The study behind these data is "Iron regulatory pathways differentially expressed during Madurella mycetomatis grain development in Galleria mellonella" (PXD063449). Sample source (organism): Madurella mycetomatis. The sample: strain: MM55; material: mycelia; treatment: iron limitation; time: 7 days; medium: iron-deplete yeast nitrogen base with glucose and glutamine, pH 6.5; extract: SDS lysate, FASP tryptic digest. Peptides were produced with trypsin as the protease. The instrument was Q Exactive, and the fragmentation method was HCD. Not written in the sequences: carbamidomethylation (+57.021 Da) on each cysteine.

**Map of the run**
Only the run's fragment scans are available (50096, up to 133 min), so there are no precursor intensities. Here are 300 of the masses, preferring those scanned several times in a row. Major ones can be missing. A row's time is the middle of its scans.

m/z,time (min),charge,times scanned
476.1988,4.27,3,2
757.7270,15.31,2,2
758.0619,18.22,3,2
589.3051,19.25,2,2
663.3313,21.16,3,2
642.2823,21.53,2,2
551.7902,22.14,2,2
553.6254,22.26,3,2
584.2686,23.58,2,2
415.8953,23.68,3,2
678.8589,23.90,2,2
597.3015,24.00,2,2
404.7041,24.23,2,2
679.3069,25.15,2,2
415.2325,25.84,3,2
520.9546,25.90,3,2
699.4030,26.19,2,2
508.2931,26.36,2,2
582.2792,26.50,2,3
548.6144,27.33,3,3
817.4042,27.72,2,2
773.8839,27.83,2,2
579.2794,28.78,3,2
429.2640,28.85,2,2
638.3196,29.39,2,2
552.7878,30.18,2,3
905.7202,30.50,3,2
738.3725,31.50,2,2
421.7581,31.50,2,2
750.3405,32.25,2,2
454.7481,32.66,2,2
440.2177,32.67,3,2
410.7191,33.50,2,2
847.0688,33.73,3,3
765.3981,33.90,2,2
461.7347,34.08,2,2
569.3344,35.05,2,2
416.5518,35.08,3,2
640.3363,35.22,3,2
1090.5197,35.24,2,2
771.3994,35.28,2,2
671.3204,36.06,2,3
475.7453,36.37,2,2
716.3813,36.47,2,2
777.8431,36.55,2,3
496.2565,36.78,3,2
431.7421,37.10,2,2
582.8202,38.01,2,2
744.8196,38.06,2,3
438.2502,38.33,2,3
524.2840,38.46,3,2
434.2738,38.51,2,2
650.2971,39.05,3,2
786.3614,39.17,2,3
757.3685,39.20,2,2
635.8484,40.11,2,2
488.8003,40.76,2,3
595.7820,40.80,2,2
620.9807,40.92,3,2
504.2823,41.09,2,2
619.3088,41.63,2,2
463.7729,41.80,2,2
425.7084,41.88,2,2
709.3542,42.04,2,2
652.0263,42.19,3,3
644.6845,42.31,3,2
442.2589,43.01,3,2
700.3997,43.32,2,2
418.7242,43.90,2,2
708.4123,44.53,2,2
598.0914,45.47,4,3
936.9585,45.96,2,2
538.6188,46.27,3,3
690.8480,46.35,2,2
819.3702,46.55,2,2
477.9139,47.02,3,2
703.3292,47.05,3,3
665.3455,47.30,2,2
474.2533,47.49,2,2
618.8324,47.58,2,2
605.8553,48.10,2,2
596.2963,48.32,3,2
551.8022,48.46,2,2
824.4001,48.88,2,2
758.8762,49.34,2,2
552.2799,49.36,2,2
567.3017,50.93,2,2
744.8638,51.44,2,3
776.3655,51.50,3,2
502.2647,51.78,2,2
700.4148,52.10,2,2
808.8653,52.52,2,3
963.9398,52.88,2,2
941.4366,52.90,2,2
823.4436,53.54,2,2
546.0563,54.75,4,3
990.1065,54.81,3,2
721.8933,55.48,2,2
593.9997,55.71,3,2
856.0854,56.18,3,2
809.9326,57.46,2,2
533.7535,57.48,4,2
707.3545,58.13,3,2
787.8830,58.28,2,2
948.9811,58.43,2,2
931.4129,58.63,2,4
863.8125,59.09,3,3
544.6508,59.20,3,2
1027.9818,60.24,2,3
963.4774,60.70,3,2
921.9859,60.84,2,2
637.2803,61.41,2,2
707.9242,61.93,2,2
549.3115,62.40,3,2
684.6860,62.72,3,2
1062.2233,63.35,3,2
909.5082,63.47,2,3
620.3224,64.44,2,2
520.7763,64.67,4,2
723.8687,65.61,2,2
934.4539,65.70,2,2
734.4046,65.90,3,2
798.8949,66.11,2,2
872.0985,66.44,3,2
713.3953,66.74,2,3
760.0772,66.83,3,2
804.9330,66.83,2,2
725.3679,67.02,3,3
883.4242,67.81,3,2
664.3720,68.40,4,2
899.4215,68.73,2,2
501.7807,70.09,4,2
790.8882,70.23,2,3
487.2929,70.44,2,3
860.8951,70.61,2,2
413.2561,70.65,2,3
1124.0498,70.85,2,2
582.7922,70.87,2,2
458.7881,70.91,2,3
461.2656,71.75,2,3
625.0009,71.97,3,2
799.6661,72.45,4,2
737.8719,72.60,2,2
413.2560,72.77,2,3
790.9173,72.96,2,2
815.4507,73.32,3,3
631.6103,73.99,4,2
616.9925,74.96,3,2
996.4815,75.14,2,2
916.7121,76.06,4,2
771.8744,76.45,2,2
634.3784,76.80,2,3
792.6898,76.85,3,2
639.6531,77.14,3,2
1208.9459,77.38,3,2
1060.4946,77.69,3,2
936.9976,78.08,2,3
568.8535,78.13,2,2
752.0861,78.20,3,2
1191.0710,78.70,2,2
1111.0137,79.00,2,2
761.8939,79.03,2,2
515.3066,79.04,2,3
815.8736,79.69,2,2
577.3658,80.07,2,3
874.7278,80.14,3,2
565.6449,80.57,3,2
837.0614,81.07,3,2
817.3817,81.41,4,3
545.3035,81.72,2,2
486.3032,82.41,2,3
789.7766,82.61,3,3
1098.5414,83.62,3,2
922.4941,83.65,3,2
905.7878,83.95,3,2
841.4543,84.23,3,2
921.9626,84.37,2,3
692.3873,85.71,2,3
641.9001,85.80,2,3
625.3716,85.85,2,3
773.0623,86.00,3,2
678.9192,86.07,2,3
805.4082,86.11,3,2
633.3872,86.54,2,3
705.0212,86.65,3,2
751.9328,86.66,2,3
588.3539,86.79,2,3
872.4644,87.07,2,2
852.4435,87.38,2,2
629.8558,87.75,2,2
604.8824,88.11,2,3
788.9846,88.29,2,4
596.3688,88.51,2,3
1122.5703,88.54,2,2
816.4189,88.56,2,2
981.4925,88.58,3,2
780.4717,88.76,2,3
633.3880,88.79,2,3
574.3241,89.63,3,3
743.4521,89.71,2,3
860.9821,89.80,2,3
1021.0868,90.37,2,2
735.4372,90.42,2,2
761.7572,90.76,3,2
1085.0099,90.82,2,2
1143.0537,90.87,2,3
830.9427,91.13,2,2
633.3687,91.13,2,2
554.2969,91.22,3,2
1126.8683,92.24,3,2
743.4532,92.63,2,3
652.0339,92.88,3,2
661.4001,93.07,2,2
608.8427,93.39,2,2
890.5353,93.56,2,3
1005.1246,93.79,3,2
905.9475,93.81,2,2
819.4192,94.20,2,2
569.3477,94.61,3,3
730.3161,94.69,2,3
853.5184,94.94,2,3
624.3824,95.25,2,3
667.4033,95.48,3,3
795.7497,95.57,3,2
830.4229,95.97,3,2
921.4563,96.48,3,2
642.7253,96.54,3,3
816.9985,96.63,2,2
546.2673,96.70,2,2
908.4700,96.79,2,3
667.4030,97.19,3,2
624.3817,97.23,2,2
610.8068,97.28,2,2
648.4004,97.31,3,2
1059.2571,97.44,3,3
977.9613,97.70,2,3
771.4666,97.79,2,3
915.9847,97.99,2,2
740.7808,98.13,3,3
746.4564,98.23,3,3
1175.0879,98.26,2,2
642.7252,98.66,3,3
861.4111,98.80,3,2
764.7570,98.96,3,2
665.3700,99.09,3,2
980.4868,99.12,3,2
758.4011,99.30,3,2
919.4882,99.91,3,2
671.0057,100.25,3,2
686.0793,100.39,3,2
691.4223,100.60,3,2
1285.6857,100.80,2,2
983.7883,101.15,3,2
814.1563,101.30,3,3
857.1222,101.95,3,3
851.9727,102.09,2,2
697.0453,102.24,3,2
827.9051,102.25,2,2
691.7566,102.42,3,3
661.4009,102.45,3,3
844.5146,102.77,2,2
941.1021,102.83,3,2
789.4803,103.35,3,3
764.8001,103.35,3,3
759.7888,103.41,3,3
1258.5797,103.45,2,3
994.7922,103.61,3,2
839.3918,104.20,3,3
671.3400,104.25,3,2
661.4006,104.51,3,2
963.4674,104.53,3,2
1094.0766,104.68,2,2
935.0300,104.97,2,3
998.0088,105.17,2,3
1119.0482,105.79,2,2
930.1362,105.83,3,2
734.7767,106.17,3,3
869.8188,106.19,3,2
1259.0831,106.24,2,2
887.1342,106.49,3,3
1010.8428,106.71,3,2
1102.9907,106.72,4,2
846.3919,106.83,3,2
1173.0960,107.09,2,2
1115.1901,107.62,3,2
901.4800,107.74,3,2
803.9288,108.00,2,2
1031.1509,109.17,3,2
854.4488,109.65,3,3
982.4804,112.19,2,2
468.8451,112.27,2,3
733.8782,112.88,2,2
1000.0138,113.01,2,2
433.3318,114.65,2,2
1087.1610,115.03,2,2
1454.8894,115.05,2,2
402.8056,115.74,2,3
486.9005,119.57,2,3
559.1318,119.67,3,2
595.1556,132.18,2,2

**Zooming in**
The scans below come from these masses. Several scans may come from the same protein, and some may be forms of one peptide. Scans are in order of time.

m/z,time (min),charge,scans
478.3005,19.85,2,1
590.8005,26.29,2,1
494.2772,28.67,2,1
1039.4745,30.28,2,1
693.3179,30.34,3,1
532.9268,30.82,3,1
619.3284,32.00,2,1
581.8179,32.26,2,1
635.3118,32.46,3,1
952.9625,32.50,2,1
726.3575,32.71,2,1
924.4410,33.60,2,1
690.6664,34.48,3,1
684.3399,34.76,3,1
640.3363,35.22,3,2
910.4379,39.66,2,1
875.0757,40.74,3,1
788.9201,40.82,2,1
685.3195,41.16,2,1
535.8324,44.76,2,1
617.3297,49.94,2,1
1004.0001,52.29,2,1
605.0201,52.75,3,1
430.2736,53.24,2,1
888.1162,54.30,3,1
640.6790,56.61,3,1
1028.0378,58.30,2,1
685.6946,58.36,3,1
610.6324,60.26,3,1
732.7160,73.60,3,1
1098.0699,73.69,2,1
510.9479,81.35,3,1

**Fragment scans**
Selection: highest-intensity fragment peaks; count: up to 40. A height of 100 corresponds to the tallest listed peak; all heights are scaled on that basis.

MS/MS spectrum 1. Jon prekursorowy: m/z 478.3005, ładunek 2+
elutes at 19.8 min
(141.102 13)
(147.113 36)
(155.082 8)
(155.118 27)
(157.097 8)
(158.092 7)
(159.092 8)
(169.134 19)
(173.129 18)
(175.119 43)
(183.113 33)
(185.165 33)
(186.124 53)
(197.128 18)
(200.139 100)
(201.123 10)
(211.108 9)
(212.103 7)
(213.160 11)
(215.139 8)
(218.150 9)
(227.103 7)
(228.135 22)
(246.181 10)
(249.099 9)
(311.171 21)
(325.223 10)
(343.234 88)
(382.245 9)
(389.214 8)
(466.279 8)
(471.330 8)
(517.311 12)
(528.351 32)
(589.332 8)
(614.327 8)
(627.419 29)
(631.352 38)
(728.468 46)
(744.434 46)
Labelled peaks:
  147.113 y1
  157.097 internal VG
  169.134 internal PV-CO
  173.129 internal TV-CO
  183.113 internal TV-H2O
  186.124 internal GK
  197.128 internal PV
  200.139 a2
  201.123 internal TV
  211.108 b2-NH3
  215.139 internal LT
  228.135 b2
  246.181 y2
  311.171 b3-H2O
  325.223 y3-H2O
  343.234 y3
  382.245 internal VGKP
  471.330 y4
  528.351 y5
  627.419 y6
  728.468 y7
Peptide call: NLTVGKPVK (99%)
From: Probable endonuclease LCL3 (MMYC01_207654, A0A175VX81)

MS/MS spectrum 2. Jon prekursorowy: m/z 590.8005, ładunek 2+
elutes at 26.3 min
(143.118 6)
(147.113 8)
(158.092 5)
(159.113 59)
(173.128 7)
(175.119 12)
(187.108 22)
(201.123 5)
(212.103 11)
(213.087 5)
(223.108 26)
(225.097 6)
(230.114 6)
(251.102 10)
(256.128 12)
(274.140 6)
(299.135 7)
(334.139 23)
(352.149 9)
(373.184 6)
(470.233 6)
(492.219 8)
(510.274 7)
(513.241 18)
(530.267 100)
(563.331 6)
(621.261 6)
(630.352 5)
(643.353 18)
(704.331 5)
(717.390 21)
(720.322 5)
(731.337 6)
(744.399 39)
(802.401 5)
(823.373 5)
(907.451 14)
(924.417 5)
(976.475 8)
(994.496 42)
Labelled peaks:
  158.092 y1-NH3
  159.113 a2
  175.119 y1
  187.108 b2
  212.103 internal PN
  223.108 internal SY-CO
  251.102 internal SY
  256.128 b3-H2O
  274.140 b3
  299.135 internal PNS
  334.139 internal SYT-H2O
  352.149 internal SYT
  513.241 y5-NH3
  530.267 y5
  643.353 y6
  744.399 y7
  976.475 y9-H2O
  994.496 y9
Peptide call: SVSYTIPNSGR (99%)
From: Probable endonuclease LCL3 (MMYC01_207654, A0A175VX81)

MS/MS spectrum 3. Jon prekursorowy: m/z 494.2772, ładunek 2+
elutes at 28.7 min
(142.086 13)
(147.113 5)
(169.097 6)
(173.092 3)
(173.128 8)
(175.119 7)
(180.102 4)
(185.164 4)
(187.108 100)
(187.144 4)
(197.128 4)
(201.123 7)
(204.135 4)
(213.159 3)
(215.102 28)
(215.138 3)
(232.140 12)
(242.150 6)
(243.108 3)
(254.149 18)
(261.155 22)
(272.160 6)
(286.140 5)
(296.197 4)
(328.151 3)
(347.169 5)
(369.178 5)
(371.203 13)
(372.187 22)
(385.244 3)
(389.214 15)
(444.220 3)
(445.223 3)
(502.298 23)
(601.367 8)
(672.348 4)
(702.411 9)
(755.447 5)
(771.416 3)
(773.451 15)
Labelled peaks:
  147.113 y1
  173.092 internal AT
  173.128 internal TV-CO
  185.164 internal VI-CO
  187.108 a2
  201.123 internal TV
  204.135 y2
  213.159 internal VI
  215.102 b2
  242.150 internal IQ
  243.108 internal QGG
  254.149 internal VAT-H2O
  261.155 y3
  272.160 internal VAT
  286.140 b3
  369.178 b4-H2O
  371.203 y4-H2O
  372.187 y4-NH3
  385.244 internal ATVI
  389.214 y4
  502.298 y5
  601.367 y6
  702.411 y7
  755.447 y8-H2O
  773.451 y8
Peptide call: DVATVIQGGK (99%)
From: Probable endonuclease LCL3 (MMYC01_207654, A0A175VX81)

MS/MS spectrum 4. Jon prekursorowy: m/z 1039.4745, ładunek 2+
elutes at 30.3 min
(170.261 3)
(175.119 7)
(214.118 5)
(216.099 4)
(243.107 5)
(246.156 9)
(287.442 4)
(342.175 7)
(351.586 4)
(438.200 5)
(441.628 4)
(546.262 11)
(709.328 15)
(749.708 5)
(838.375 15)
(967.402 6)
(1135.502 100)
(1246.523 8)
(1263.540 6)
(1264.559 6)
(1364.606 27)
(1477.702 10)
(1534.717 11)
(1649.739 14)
Labelled peaks:
  175.119 y1
  214.118 b2
  216.099 internal QS
  243.107 internal NQ
  246.156 y2
  342.175 b3
  546.262 y5
  709.328 y6
  838.375 y7
  967.402 y8
  1135.502 y10
  1246.523 y11-NH3
  1263.540 y11
  1364.606 y12
  1477.702 y13
  1534.717 y14
  1649.739 y15
Peptide call: VNQSN[Deamidated]GLTQPAEEYGNEAR (90%)
From: Probable endonuclease LCL3 (MMYC01_207654, A0A175VX81)

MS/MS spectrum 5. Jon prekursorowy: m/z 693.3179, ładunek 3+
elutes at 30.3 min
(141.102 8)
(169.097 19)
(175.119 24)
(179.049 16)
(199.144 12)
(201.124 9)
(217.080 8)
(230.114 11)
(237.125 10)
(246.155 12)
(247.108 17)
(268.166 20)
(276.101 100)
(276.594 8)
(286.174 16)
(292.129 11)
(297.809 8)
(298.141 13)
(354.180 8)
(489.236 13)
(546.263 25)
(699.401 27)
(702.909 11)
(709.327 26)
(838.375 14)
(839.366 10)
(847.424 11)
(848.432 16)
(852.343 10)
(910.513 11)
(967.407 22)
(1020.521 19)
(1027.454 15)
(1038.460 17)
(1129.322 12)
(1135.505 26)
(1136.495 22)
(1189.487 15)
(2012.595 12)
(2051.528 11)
Same neutral mass as scan 4, at another charge and at about the same time. Shared peaks include scan 4's y1, y2, y5, y6, y7, y8 and y10.
Labelled peaks:
  175.119 y1
  246.155 y2
  298.141 internal PAE
  489.236 y4
  546.263 y5
  709.327 y6
  838.375 y7
  967.407 y8
  1038.460 y9
  1135.505 y10
Peptide call: VNQSN[Deamidated]GLTQPAEEYGNEAR (65%); or VN[Deamidated]QSNGLTQPAEEYGNEAR (15%)
From: Probable endonuclease LCL3 (MMYC01_207654, A0A175VX81)

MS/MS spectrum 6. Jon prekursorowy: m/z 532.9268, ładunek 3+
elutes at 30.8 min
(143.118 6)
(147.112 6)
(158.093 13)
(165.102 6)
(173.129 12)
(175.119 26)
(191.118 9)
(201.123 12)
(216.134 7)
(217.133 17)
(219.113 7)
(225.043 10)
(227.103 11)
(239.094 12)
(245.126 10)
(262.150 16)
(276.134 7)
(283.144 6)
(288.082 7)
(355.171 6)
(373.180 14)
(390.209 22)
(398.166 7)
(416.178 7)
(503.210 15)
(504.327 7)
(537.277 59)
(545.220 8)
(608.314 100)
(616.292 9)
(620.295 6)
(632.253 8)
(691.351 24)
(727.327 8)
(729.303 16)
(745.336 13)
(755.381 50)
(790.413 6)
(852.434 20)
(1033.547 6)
Labelled peaks:
  158.093 y1-NH3
  173.129 a2
  175.119 y1
  191.118 internal FA-CO
  201.123 b2
  216.134 internal SK
  219.113 internal FA
  227.103 internal EP
  245.126 y2-NH3
  262.150 y2
  276.134 internal FQ
  288.082 internal DGD
  373.180 y3-NH3
  390.209 y3
  416.178 internal KDGD
  537.277 y4
  608.314 y5
  616.292 b6
  727.327 b7-H2O
  745.336 b7
  755.381 y6
  852.434 y7
Peptide call: LSKDGDEPFAFQSR (99%)
From: Probable endonuclease LCL3 (MMYC01_207654, A0A175VX81)

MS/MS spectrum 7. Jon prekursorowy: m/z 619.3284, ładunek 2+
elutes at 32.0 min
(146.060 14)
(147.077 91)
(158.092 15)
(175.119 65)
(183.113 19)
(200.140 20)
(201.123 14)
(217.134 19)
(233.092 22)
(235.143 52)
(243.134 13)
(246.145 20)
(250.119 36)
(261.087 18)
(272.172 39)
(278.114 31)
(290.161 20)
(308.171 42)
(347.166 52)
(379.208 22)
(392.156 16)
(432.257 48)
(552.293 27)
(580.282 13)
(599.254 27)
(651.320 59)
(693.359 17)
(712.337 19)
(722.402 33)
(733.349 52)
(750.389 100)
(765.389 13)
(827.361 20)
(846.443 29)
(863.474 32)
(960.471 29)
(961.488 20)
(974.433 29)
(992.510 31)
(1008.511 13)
Labelled peaks:
  147.077 y1
  246.145 y2
  290.161 b3-H2O
  308.171 b3
  379.208 b4
  651.320 b8
  750.389 b9
  863.474 b10
  992.510 b11
Peptide call: GLHAGTGGVIEVQ (99%)
From: Probable endonuclease LCL3 (MMYC01_207654, A0A175VX81)

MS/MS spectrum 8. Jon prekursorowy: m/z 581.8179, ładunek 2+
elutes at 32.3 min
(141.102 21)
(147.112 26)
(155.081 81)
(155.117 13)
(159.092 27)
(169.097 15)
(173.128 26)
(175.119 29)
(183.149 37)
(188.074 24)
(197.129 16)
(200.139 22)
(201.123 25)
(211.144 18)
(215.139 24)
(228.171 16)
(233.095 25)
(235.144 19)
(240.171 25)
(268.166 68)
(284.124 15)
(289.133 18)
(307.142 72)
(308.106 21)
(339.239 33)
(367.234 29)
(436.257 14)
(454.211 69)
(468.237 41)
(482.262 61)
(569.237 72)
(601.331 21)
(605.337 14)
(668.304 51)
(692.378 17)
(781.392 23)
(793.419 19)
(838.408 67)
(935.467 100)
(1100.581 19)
Labelled peaks:
  147.112 y1
  155.081 internal PG
  197.129 internal VP
  211.144 b2-NH3
  228.171 b2
  268.166 internal PGI
  289.133 y2-H2O
  307.142 y2
  308.106 internal FC
  367.234 internal VPGI
  454.211 y3
  468.237 y8^2+
  482.262 internal PGIVD
  569.237 y4
  668.304 y5
  781.392 y6
  838.408 y7
  935.467 y8
Peptide call: KVPGIVDFCK (99%)
From: Probable endonuclease LCL3 (MMYC01_207654, A0A175VX81)

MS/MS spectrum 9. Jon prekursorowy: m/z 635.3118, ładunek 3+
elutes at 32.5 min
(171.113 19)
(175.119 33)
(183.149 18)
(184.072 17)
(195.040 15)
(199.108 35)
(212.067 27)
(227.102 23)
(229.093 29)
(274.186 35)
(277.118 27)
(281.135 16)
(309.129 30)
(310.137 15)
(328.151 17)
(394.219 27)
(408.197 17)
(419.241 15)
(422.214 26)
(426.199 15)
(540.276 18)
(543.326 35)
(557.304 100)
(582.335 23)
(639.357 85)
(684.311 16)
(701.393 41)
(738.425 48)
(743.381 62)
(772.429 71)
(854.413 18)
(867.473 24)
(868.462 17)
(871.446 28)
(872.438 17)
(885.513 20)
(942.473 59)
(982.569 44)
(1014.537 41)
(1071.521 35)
Labelled peaks:
  212.067 b2-NH3
  229.093 b2
  309.129 internal GGGH
  582.335 y6
  639.357 y7
  738.425 y8
  867.473 y9
  1014.537 y10
Peptide call: NNTSESGSIFEVGGGHIAK (90%)
From: Peroxisomal hydratase-dehydrogenase-epimerase (MMYC01_203562, A0A175W9U5)

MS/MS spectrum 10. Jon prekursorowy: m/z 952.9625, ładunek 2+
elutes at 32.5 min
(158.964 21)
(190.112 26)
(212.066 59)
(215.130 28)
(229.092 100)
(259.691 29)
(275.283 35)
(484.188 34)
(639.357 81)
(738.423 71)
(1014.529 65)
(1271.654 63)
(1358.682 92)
Labelled peaks:
  212.066 b2-NH3
  229.092 b2
  639.357 y7
  738.423 y8
  1014.529 y10
  1271.654 y13
  1358.682 y14
Peptide call: NNTSESGSIFEVGGGHIAK at M+1 (90%)
From: Peroxisomal hydratase-dehydrogenase-epimerase (MMYC01_203562, A0A175W9U5)

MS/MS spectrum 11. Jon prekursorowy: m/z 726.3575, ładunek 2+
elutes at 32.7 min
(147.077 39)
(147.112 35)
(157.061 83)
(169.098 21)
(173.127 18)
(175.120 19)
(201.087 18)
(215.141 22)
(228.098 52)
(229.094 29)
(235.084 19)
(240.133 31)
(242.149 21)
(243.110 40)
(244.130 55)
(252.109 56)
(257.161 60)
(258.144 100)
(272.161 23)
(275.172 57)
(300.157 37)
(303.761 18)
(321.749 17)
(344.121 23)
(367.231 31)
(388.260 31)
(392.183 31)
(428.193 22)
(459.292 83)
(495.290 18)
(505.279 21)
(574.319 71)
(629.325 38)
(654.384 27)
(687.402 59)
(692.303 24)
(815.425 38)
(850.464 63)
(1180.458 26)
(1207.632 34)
Labelled peaks:
  147.077 a2
  147.112 y1
  157.061 b2-H2O
  228.098 b3-H2O
  229.094 internal GGN
  242.149 internal IQ
  243.110 internal NQ
  257.161 y2-H2O
  258.144 y2-NH3
  275.172 y2
  300.157 internal LDA
  388.260 y3
  392.183 internal YLD
  459.292 y4
  574.319 y5
  687.402 y6
  850.464 y7
Peptide call: SSAGGNQYLDAIQK (99%)
From: Peroxisomal hydratase-dehydrogenase-epimerase (MMYC01_203562, A0A175W9U5)

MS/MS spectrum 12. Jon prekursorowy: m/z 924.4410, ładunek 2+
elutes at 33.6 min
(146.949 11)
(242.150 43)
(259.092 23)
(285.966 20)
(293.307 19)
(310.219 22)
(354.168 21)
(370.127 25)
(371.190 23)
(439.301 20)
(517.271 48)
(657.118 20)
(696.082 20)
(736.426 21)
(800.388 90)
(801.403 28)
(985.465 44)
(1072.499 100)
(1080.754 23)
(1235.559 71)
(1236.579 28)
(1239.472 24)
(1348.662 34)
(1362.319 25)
Labelled peaks:
  242.150 b2
  259.092 internal EE
  354.168 b3-NH3
  371.190 b3
  517.271 y5
  800.388 y8
  985.465 y10
  1072.499 y11
  1235.559 y12
Peptide call: LQEELYSGQPADEGGVR (99%)
From: UBX domain-containing protein 5 (MMYC01_208294, A0A175VWS5)

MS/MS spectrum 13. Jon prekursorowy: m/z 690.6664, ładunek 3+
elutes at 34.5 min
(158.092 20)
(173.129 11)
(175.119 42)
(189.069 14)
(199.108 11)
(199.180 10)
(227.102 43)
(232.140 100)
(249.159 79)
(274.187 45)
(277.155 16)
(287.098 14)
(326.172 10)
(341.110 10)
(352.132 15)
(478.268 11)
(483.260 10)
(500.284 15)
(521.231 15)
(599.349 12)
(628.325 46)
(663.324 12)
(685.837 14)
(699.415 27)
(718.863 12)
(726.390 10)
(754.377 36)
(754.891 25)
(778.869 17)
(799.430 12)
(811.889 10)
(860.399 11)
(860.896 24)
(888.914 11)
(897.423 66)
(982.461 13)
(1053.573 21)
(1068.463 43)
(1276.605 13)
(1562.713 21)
Labelled peaks:
  158.092 y1-NH3
  175.119 y1
  232.140 y2
  249.159 a2
  277.155 b2
  287.098 internal GND
  521.231 y5
  718.863 y13^2+
  754.377 y14^2+
  811.889 y15^2+
  860.399 y16-NH3^2+
  888.914 y17-NH3^2+
  897.423 y17^2+
  1068.463 y10
Peptide call: YLGNDALVRPGTYESSDGR (90%)
From: Transcription factor RfeG (MMYC01_208317, A0A175VXI2)

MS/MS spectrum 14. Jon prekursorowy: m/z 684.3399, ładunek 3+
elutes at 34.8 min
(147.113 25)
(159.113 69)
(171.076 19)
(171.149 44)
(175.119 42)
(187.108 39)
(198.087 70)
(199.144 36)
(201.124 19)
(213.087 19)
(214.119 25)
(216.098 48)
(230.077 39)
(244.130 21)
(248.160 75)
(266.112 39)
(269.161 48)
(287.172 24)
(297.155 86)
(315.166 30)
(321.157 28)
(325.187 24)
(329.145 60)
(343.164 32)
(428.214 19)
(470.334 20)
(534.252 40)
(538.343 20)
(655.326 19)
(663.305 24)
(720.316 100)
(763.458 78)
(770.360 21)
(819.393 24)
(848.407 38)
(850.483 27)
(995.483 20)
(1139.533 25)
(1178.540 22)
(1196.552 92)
Labelled peaks:
  147.113 y1
  159.113 internal SV-CO
  171.149 internal VV-CO
  187.108 internal SV
  198.087 b3-H2O
  199.144 internal VV
  214.119 internal VN
  216.098 b3
  230.077 internal ND
  248.160 y2
  287.172 a4
  297.155 b4-H2O
  315.166 b4
  329.145 internal VND
  343.164 internal NDL
  428.214 internal VVND
  534.252 y5
  655.326 y13^2+
  720.316 y7
  819.393 y16^2+
  848.407 y8
  995.483 y9
  1139.533 y11
  1178.540 y12-H2O
  1196.552 y12
Peptide call: GASVVVNDLGGSFKGEGNDTK (99%)
From: Peroxisomal hydratase-dehydrogenase-epimerase (MMYC01_203562, A0A175W9U5)

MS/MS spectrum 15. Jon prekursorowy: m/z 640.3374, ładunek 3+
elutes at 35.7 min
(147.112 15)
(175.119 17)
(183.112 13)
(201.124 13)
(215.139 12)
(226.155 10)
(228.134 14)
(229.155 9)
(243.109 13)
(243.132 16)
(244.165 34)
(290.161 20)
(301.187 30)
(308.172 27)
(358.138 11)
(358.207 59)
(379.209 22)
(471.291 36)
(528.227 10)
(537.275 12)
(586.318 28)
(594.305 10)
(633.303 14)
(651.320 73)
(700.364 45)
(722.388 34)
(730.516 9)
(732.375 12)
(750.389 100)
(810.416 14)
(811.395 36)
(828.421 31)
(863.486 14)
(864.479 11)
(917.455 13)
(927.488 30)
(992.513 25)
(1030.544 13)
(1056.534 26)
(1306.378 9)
Against scan 7, this peptide measures about 681.35 Da heavier. The peaks in common include that scan's b3, b4, b8, b9 and b11. Moved by the same mass: that scan's y1 to 828.421 (y8 here), y2 to 927.488 (y9 here).
Labelled peaks:
  147.112 y1
  215.139 internal IE-CO
  226.155 y2-H2O
  228.134 internal VQ
  243.109 internal QN
  243.132 internal IE
  244.165 y2
  290.161 b3-H2O
  301.187 y3
  308.172 b3
  358.138 internal QND
  358.207 y4
  379.209 b4
  471.291 y5
  537.275 b6
  586.318 y6
  594.305 b7
  633.303 b8-H2O
  651.320 b8
  700.364 y7
  732.375 b9-H2O
  750.389 b9
  810.416 y8-H2O
  811.395 y8-NH3
  828.421 y8
  927.488 y9
  992.513 b11
  1056.534 y10
Peptide call: GLHAGTGGVIEVQNDLGGPK (99%)
From: Probable endonuclease LCL3 (MMYC01_207654, A0A175VX81)

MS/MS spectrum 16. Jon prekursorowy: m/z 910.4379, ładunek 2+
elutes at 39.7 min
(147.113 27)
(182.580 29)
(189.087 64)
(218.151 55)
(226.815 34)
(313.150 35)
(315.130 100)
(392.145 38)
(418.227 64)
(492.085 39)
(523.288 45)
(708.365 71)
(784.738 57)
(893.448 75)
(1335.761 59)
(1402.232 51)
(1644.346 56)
Labelled peaks:
  147.113 y1
  189.087 b2
  218.151 y2
  315.130 b4-H2O
  523.288 y5
  708.365 y7
  893.448 y9
Peptide call: STSGIYGNFGQANYAAAK (90%)
From: Peroxisomal hydratase-dehydrogenase-epimerase (MMYC01_203562, A0A175W9U5)

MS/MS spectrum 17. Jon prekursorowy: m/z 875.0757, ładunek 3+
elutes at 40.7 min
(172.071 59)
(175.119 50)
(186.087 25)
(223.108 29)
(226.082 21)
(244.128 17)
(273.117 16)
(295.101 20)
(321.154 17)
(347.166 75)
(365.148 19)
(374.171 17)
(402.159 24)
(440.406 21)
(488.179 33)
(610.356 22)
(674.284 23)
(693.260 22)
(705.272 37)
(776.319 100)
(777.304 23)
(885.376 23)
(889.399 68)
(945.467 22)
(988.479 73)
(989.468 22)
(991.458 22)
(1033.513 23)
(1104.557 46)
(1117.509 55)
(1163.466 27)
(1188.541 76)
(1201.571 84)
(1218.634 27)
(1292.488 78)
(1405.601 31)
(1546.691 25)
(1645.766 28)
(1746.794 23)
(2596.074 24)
Labelled peaks:
  674.284 b6
  885.376 b8
  945.467 y8-NH3
  1033.513 y9
  1104.557 y10
  1163.466 b10
  1292.488 b11
  1405.601 b12
Peptide call: DDTDRAPNYDELLAAQETAKEEK at M+1 (90%)
From: Probable endonuclease LCL3 (MMYC01_207654, A0A175VX81)

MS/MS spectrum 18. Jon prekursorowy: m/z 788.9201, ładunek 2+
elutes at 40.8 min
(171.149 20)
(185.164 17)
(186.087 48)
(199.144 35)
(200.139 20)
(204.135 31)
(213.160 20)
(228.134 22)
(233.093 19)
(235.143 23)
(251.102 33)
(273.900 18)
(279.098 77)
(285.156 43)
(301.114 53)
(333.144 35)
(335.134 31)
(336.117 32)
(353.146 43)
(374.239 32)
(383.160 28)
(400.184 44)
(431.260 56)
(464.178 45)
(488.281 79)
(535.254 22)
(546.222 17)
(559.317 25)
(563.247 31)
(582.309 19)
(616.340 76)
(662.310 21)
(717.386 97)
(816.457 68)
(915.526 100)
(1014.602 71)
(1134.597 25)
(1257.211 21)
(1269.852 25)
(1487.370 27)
Labelled peaks:
  171.149 internal VV-CO
  186.087 internal GQ
  199.144 internal VV
  200.139 internal QV-CO
  204.135 y2
  228.134 internal QV
  251.102 a2
  279.098 b2
  285.156 internal GQV
  301.114 internal DGQ
  336.117 b3
  374.239 y4
  400.184 internal DGQV
  431.260 y5
  464.178 b4
  488.281 y6
  535.254 a5
  546.222 b5-NH3
  559.317 y7
  563.247 b5
  616.340 y8
  662.310 b6
  717.386 y9
  816.457 y10
  915.526 y11
  1014.602 y12
Peptide call: YDGQVVVVTGAGGGLGK (99%)
From: Peroxisomal hydratase-dehydrogenase-epimerase (MMYC01_203562, A0A175W9U5)

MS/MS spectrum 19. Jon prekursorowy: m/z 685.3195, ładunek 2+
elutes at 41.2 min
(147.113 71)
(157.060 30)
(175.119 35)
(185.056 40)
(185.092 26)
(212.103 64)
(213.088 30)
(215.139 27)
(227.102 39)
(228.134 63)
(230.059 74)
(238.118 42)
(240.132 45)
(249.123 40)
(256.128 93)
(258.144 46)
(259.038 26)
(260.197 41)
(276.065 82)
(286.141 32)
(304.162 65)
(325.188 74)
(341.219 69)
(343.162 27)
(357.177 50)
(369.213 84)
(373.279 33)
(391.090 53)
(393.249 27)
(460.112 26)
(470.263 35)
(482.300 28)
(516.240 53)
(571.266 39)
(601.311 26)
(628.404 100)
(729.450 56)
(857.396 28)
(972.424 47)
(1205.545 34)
Labelled peaks:
  147.113 y1
  238.118 internal PSA-H2O
  256.128 internal PSA
  260.197 y2
  276.065 b2
  286.141 internal TPS
  357.177 internal TPSA
  369.213 internal PSAI
  373.279 y3
  391.090 b3
  460.112 b4-H2O
  482.300 internal PSAIL
  628.404 y6
  729.450 y7
Peptide call: CDDSYTPSAILK (99%)
From: Peroxisomal hydratase-dehydrogenase-epimerase (MMYC01_203562, A0A175W9U5)

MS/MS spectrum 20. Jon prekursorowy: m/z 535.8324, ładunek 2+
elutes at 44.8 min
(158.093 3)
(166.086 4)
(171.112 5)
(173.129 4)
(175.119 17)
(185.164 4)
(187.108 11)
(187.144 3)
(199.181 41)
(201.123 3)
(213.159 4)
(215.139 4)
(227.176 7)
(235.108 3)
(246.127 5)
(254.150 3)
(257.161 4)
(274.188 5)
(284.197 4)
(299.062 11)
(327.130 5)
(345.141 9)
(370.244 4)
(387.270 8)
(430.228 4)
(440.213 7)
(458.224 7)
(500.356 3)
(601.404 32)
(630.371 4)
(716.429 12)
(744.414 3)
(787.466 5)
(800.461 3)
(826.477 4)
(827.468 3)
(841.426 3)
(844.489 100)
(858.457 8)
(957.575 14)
Labelled peaks:
  158.093 y1-NH3
  171.112 internal IG
  175.119 y1
  185.164 internal IV-CO
  187.144 internal TI-CO
  199.181 a2
  213.159 internal IV
  215.139 internal TI
  227.176 b2
  257.161 y2-NH3
  274.188 y2
  284.197 b3
  345.141 internal GADT
  370.244 y3-NH3
  387.270 y3
  500.356 y4
  601.404 y5
  716.429 y6
  787.466 y7
  826.477 y8-H2O
  827.468 y8-NH3
  844.489 y8
  957.575 y9
Peptide call: IIGADTIIVR (99%)
From: Probable endonuclease LCL3 (MMYC01_207654, A0A175VX81)

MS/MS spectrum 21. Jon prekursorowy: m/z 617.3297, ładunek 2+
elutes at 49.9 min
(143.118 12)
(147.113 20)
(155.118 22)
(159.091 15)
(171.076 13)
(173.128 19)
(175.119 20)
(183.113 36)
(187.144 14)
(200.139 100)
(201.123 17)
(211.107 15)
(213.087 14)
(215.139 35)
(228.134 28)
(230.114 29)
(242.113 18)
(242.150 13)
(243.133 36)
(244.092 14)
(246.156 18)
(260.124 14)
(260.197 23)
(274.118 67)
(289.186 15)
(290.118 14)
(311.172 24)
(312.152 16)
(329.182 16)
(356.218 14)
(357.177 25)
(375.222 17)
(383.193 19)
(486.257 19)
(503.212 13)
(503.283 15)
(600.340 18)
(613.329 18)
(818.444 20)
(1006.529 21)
Labelled peaks:
  147.113 y1
  200.139 a2
  211.107 b2-NH3
  228.134 b2
  242.113 internal TSA-H2O
  260.124 internal TSA
  260.197 y2
  290.118 internal SAM
  311.172 b3-H2O
  312.152 b3-NH3
  329.182 b3
  357.177 internal IQD
  375.222 y3
  486.257 y4-NH3
  503.283 y4
  818.444 y7
  1006.529 y9
Peptide call: NLTSAMIQDLK (99%)
From: Transcription factor RfeG (MMYC01_208317, A0A175VXI2)

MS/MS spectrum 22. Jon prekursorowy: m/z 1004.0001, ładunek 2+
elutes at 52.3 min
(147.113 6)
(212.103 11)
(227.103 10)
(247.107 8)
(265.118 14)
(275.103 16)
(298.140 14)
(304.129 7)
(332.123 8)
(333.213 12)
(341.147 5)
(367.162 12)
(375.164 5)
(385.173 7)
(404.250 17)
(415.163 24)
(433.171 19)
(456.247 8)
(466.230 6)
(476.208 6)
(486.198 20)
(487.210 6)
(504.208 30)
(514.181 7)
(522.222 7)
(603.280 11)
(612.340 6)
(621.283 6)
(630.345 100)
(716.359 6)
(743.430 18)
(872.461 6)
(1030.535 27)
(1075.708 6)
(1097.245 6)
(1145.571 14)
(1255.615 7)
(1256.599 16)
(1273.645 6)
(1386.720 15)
Labelled peaks:
  147.113 y1
  227.103 internal PE
  265.118 a2
  275.103 b2-H2O
  298.140 internal PEA
  332.123 b3-H2O
  333.213 y3
  385.173 internal PEAS
  404.250 y4
  433.171 b4-H2O
  456.247 internal VLQD
  504.208 b5-H2O
  522.222 b5
  603.280 b6-H2O
  612.340 y6-H2O
  621.283 b6
  630.345 y6
  716.359 b7-H2O
  743.430 y7
  872.461 y8
  1030.535 y10
  1145.571 y11
  1255.615 y12-H2O
  1256.599 y12-NH3
  1273.645 y12
  1386.720 y13
Peptide call: EYGTAVLQDGTELPEASVK (99%)
From: Probable endonuclease LCL3 (MMYC01_207654, A0A175VX81)

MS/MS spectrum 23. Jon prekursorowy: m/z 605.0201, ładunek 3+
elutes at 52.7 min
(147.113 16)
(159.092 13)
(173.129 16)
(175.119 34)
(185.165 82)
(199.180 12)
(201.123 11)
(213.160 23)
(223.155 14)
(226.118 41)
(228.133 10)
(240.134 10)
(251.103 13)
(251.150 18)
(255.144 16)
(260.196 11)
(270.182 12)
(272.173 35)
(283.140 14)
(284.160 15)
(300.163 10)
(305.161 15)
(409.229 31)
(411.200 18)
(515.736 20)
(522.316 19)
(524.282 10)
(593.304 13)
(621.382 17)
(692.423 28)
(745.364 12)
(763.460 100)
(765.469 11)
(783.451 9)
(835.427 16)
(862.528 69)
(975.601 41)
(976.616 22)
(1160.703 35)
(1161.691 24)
Labelled peaks:
  175.119 y1
  185.165 a2
  213.160 b2
  223.155 internal LH-CO
  226.118 internal PQ
  228.133 internal VGA
  251.150 internal LH
  255.144 y2-NH3
  270.182 b3
  272.173 y2
  283.140 internal PQG
  409.229 y3
  411.200 internal PQGQ
  522.316 y4
  524.282 internal PQGQL
  621.382 y5
  692.423 y6
  763.460 y7
  862.528 y8
  975.601 y9
  1160.703 y11
Peptide call: IVGASPQGQLVAAVLHPR (99%)
From: Probable endonuclease LCL3 (MMYC01_207654, A0A175VX81)

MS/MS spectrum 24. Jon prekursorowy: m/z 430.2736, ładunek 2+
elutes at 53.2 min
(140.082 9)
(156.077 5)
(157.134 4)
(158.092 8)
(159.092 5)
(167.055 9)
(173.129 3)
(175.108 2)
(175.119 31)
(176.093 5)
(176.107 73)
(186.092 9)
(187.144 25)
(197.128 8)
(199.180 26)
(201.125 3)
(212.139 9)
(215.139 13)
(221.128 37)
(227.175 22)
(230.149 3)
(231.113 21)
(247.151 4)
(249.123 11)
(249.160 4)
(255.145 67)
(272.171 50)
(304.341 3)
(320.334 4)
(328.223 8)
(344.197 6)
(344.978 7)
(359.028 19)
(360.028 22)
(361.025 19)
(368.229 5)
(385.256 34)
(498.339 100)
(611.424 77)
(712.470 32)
Labelled peaks:
  158.092 y1-NH3
  175.119 y1
  187.144 internal TI-CO
  197.128 internal TI-H2O
  199.180 internal IL-CO
  215.139 internal TI
  221.128 a2
  227.175 internal IL
  231.113 b2-H2O
  249.123 b2
  255.145 y2-NH3
  272.171 y2
  328.223 internal TIL
  344.197 b3-H2O
  368.229 y3-NH3
  385.256 y3
  498.339 y4
  611.424 y5
  712.470 y6
Peptide call: FTILIPR (99%)
From: Probable endonuclease LCL3 (MMYC01_207654, A0A175VX81)

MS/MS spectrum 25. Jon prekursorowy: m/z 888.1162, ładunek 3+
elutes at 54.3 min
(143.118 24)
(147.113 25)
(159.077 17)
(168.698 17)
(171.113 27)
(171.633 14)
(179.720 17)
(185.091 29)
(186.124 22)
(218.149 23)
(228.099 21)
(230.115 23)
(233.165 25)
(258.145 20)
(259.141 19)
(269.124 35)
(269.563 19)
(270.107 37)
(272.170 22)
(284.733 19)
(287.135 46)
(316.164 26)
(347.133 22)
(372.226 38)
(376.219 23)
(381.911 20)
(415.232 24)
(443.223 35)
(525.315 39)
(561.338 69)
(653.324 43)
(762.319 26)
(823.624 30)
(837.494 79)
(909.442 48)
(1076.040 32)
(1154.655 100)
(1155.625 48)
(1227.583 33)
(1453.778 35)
Labelled peaks:
  147.113 y1
  218.149 y2
  376.219 y4
  653.324 y6
  909.442 y9
  1227.583 y12
Peptide call: YGRIINTASAAGLFGNFGQANYSAAK (60%)
From: Peroxisomal hydratase-dehydrogenase-epimerase (MMYC01_203562, A0A175W9U5), if the peptide is right

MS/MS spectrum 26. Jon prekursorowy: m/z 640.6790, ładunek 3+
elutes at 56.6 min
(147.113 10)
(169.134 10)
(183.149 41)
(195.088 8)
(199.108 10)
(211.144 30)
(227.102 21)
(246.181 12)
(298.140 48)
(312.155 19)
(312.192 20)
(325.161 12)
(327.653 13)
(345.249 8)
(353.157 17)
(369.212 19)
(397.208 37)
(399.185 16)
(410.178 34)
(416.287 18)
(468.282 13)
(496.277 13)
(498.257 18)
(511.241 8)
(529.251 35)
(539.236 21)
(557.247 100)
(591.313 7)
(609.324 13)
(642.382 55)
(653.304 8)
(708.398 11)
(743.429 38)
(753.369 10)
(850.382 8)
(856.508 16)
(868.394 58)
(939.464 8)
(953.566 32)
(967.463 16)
Labelled peaks:
  147.113 y1
  183.149 internal PL-CO
  195.088 internal GH
  199.108 internal TP
  211.144 internal PL
  227.102 internal PE
  246.181 y2
  298.140 internal PEA
  312.155 internal PVD
  312.192 internal PLT
  325.161 a4
  327.653 b7^2+
  345.249 y3
  353.157 b4
  397.208 internal PEAV
  399.185 internal TPEA
  410.178 b5
  416.287 y4
  468.282 y9-H2O^2+
  496.277 internal PEAVV
  529.251 a6
  539.236 b6-H2O
  557.247 b6
  609.324 internal PLTPEA
  642.382 y6
  743.429 y7
  753.369 b8
  850.382 b9-H2O
  856.508 y8
  868.394 b9
  939.464 a10
  953.566 y9
  967.463 b10
Peptide call: TGGHGFPVDVPLTPEAVVK (99%)
From: Peroxisomal hydratase-dehydrogenase-epimerase (MMYC01_203562, A0A175W9U5)

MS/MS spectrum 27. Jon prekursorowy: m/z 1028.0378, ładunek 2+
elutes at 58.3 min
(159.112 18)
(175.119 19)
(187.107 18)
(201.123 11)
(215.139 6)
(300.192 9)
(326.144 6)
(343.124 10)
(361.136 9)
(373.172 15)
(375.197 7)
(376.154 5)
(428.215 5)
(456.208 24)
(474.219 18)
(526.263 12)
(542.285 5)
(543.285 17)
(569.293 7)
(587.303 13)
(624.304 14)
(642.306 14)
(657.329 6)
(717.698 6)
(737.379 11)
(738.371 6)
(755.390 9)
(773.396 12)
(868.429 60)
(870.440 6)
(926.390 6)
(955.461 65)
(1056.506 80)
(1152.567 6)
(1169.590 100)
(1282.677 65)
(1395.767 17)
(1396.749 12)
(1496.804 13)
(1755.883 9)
Labelled peaks:
  159.112 a2
  175.119 y1
  187.107 b2
  201.123 internal LS
  215.139 internal TL
  300.192 b3
  326.144 internal PNN
  361.136 internal SGDT
  373.172 internal LSGD
  375.197 y3
  526.263 y5-NH3
  543.285 y5
  642.306 b7-H2O
  657.329 y6
  755.390 b8-H2O
  773.396 b8
  868.429 y8
  955.461 y9
  1056.506 y10
  1152.567 y11-NH3
  1169.590 y11
  1282.677 y12
  1395.767 y13
  1496.804 y14
  1755.883 y17
Peptide call: SVLSGDTLILTSPNNPAAER (99%)
From: Probable endonuclease LCL3 (MMYC01_207654, A0A175VX81)

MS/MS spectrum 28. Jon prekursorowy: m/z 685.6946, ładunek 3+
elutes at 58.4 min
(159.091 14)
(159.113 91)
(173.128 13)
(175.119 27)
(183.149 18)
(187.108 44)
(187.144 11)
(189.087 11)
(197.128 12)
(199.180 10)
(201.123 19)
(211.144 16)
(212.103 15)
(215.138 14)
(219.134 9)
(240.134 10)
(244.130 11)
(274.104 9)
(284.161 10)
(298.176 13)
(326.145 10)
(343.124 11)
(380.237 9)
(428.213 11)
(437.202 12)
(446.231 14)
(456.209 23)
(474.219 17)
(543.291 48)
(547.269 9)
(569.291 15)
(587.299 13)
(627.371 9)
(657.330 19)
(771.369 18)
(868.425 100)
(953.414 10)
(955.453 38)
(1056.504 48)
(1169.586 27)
The same neutral mass as scan 27, in a different charge state and at about the same time. The peaks in common include scan 27's b2, y1, y5, y6, y8, y9, y10 and y11.
Labelled peaks:
  159.113 a2
  173.128 internal LS-CO
  175.119 y1
  187.108 b2
  187.144 internal TL-CO
  189.087 internal TS
  197.128 internal TL-H2O
  201.123 internal LS
  212.103 internal PN
  215.138 internal TL
  240.134 internal PAA
  274.104 internal GDT
  326.145 internal PNN
  446.231 y4
  543.291 y5
  657.330 y6
  771.369 y7
  868.425 y8
  955.453 y9
  1056.504 y10
  1169.586 y11
Peptide call: SVLSGDTLILTSPNNPAAER (99%)
From: Probable endonuclease LCL3 (MMYC01_207654, A0A175VX81)

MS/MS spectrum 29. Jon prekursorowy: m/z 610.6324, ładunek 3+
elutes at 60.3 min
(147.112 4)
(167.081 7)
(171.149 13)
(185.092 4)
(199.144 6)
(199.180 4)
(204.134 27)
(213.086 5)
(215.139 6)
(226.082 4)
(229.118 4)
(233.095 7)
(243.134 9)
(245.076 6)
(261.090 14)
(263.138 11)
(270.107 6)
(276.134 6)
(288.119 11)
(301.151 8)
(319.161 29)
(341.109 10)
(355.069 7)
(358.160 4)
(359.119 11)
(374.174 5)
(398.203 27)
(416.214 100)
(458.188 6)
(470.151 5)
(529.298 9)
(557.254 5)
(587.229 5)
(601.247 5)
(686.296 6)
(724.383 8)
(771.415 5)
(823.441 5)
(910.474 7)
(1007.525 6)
Labelled peaks: none
Peptide call: no peptide assigned

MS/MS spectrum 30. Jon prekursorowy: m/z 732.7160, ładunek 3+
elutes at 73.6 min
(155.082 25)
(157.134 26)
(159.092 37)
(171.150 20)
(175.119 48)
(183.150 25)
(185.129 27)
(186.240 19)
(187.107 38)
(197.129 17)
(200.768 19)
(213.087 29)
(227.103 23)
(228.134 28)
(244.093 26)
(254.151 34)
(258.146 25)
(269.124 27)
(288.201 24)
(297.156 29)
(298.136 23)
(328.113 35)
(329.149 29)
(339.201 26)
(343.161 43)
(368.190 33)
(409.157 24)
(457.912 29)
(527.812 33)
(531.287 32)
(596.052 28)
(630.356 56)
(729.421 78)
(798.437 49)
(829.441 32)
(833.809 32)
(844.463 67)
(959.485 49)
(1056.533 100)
Labelled peaks:
  175.119 y1
  258.146 internal ASV
  269.124 b4-H2O
  288.201 y2
  328.113 internal PDD
  343.161 internal NDL
  368.190 b5-H2O
  531.287 y4
  630.356 y5
  729.421 y6
  844.463 y7
  959.485 y8
  1056.533 y9
Peptide call: AGASVVVNDLVNPDDVVNEIR at M+1 (90%)
From: Peroxisomal hydratase-dehydrogenase-epimerase (MMYC01_203562, A0A175W9U5)

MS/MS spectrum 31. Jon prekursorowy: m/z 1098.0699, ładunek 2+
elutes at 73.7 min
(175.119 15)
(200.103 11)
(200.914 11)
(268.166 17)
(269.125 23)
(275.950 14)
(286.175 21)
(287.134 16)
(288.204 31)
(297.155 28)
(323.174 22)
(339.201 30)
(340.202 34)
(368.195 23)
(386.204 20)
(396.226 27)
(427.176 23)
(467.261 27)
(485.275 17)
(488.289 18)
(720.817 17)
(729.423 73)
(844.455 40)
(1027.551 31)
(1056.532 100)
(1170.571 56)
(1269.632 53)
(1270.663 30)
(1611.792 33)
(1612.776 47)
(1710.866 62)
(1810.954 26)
Labelled peaks:
  175.119 y1
  200.103 b3
  268.166 internal SVV-H2O
  269.125 b4-H2O
  286.175 internal SVV
  287.134 b4
  288.204 y2
  368.195 b5-H2O
  386.204 b5
  467.261 b6-H2O
  485.275 b6
  729.423 y6
  844.455 y7
  1056.532 y9
  1170.571 y10
  1269.632 y11
  1611.792 y14
  1710.866 y15
Peptide call: AGASVVVNDLVNPDDVVNEIR (99%)
From: Peroxisomal hydratase-dehydrogenase-epimerase (MMYC01_203562, A0A175W9U5)

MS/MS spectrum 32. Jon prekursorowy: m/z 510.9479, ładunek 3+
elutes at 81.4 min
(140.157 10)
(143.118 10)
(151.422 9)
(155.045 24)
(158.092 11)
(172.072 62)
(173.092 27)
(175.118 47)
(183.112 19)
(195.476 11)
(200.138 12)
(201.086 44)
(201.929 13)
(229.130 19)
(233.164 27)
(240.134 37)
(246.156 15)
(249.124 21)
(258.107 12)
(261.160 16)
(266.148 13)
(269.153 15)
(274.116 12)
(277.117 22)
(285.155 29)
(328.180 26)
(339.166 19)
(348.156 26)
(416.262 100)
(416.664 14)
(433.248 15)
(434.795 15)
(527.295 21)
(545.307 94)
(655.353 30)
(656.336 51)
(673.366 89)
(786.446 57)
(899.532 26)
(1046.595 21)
Labelled peaks:
  155.045 b2-NH3
  158.092 y1-NH3
  172.072 b2
  173.092 internal AE-CO
  175.118 y1
  201.086 internal AE
  229.130 y2-NH3
  233.164 internal FL-CO
  246.156 y2
  249.124 internal EF-CO
  258.107 internal QE
  261.160 internal FL
  277.117 internal EF
  285.155 b3
  328.180 y6-H2O^2+
  339.166 b4-NH3
  348.156 internal AEF
  416.262 y4
  527.295 y5-H2O
  545.307 y5
  655.353 y6-H2O
  656.336 y6-NH3
  673.366 y6
  786.446 y7
  899.532 y8
  1046.595 y9
Peptide call: GNIAEFLLQEGLAR (99%)
From: Probable endonuclease LCL3 (MMYC01_207654, A0A175VX81)

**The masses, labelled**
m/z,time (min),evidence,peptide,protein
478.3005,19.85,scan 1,NLTVGKPVK,Probable endonuclease LCL3 (A0A175VX81)
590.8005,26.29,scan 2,SVSYTIPNSGR,Probable endonuclease LCL3 (A0A175VX81)
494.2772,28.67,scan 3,DVATVIQGGK,Probable endonuclease LCL3 (A0A175VX81)
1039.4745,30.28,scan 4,VNQSN[Deamidated]GLTQPAEEYGNEAR,Probable endonuclease LCL3 (A0A175VX81)
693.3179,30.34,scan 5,VNQSN[Deamidated]GLTQPAEEYGNEAR (uncertain),Probable endonuclease LCL3 (A0A175VX81)
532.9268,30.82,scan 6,LSKDGDEPFAFQSR,Probable endonuclease LCL3 (A0A175VX81)
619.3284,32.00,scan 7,GLHAGTGGVIEVQ,Probable endonuclease LCL3 (A0A175VX81)
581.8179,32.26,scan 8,KVPGIVDFCK,Probable endonuclease LCL3 (A0A175VX81)
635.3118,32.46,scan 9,NNTSESGSIFEVGGGHIAK,Peroxisomal hydratase-dehydrogenase-epimerase (A0A175W9U5)
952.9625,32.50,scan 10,NNTSESGSIFEVGGGHIAK at M+1,Peroxisomal hydratase-dehydrogenase-epimerase (A0A175W9U5)
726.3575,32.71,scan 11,SSAGGNQYLDAIQK,Peroxisomal hydratase-dehydrogenase-epimerase (A0A175W9U5)
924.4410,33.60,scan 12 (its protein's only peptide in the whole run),LQEELYSGQPADEGGVR,UBX domain-containing protein 5 (A0A175VWS5) (rests on one peptide)
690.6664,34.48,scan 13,YLGNDALVRPGTYESSDGR,Transcription factor RfeG (A0A175VXI2)
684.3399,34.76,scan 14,GASVVVNDLGGSFKGEGNDTK,Peroxisomal hydratase-dehydrogenase-epimerase (A0A175W9U5)
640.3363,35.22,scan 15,GLHAGTGGVIEVQNDLGGPK,Probable endonuclease LCL3 (A0A175VX81)
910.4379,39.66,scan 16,STSGIYGNFGQANYAAAK,Peroxisomal hydratase-dehydrogenase-epimerase (A0A175W9U5)
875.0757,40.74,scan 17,DDTDRAPNYDELLAAQETAKEEK at M+1,Probable endonuclease LCL3 (A0A175VX81)
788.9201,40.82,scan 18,YDGQVVVVTGAGGGLGK,Peroxisomal hydratase-dehydrogenase-epimerase (A0A175W9U5)
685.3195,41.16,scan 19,CDDSYTPSAILK,Peroxisomal hydratase-dehydrogenase-epimerase (A0A175W9U5)
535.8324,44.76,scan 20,IIGADTIIVR,Probable endonuclease LCL3 (A0A175VX81)
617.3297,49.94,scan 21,NLTSAMIQDLK,Transcription factor RfeG (A0A175VXI2)
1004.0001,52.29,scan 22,EYGTAVLQDGTELPEASVK,Probable endonuclease LCL3 (A0A175VX81)
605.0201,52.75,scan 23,IVGASPQGQLVAAVLHPR,Probable endonuclease LCL3 (A0A175VX81)
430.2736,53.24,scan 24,FTILIPR,Probable endonuclease LCL3 (A0A175VX81)
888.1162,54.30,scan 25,YGRIINTASAAGLFGNFGQANYSAAK (uncertain),"Peroxisomal hydratase-dehydrogenase-epimerase (A0A175W9U5), if the peptide is right"
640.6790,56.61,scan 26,TGGHGFPVDVPLTPEAVVK,Peroxisomal hydratase-dehydrogenase-epimerase (A0A175W9U5)
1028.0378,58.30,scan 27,SVLSGDTLILTSPNNPAAER,Probable endonuclease LCL3 (A0A175VX81)
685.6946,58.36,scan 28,SVLSGDTLILTSPNNPAAER,Probable endonuclease LCL3 (A0A175VX81)
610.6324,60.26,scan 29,unassigned,-
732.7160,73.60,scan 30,AGASVVVNDLVNPDDVVNEIR at M+1,Peroxisomal hydratase-dehydrogenase-epimerase (A0A175W9U5)
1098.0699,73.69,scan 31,AGASVVVNDLVNPDDVVNEIR,Peroxisomal hydratase-dehydrogenase-epimerase (A0A175W9U5)
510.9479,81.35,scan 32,GNIAEFLLQEGLAR,Probable endonuclease LCL3 (A0A175VX81)

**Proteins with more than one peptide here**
- Scans 1, 2, 3, 4, 5, 6, 7, 8, 15, 17, 20, 22, 23, 24, 27, 28 and 32: 15 peptides of Probable endonuclease LCL3 (MMYC01_207654, A0A175VX81). These scans cover residues 11-30, 42-55, 60-68, 70-99, 138-157, 209-227, 243-274, 325-334, 396-405, 425-447, 483-492 and 497-503 of its 885 residues.
- Scans 9, 10, 11, 14, 16, 18, 19, 26, 30 and 31: 8 peptides of Peroxisomal hydratase-dehydrogenase-epimerase (MMYC01_203562, A0A175W9U5). These scans cover residues 7-23, 33-53, 229-247, 260-271, 337-357, 445-462, 547-565 and 603-616 of its 893 residues. Scan 25 may belong here too.
- Scans 13 and 21: 2 peptides of Transcription factor RfeG (MMYC01_208317, A0A175VXI2). These scans cover residues 44-62 and 74-84 of its 405 residues.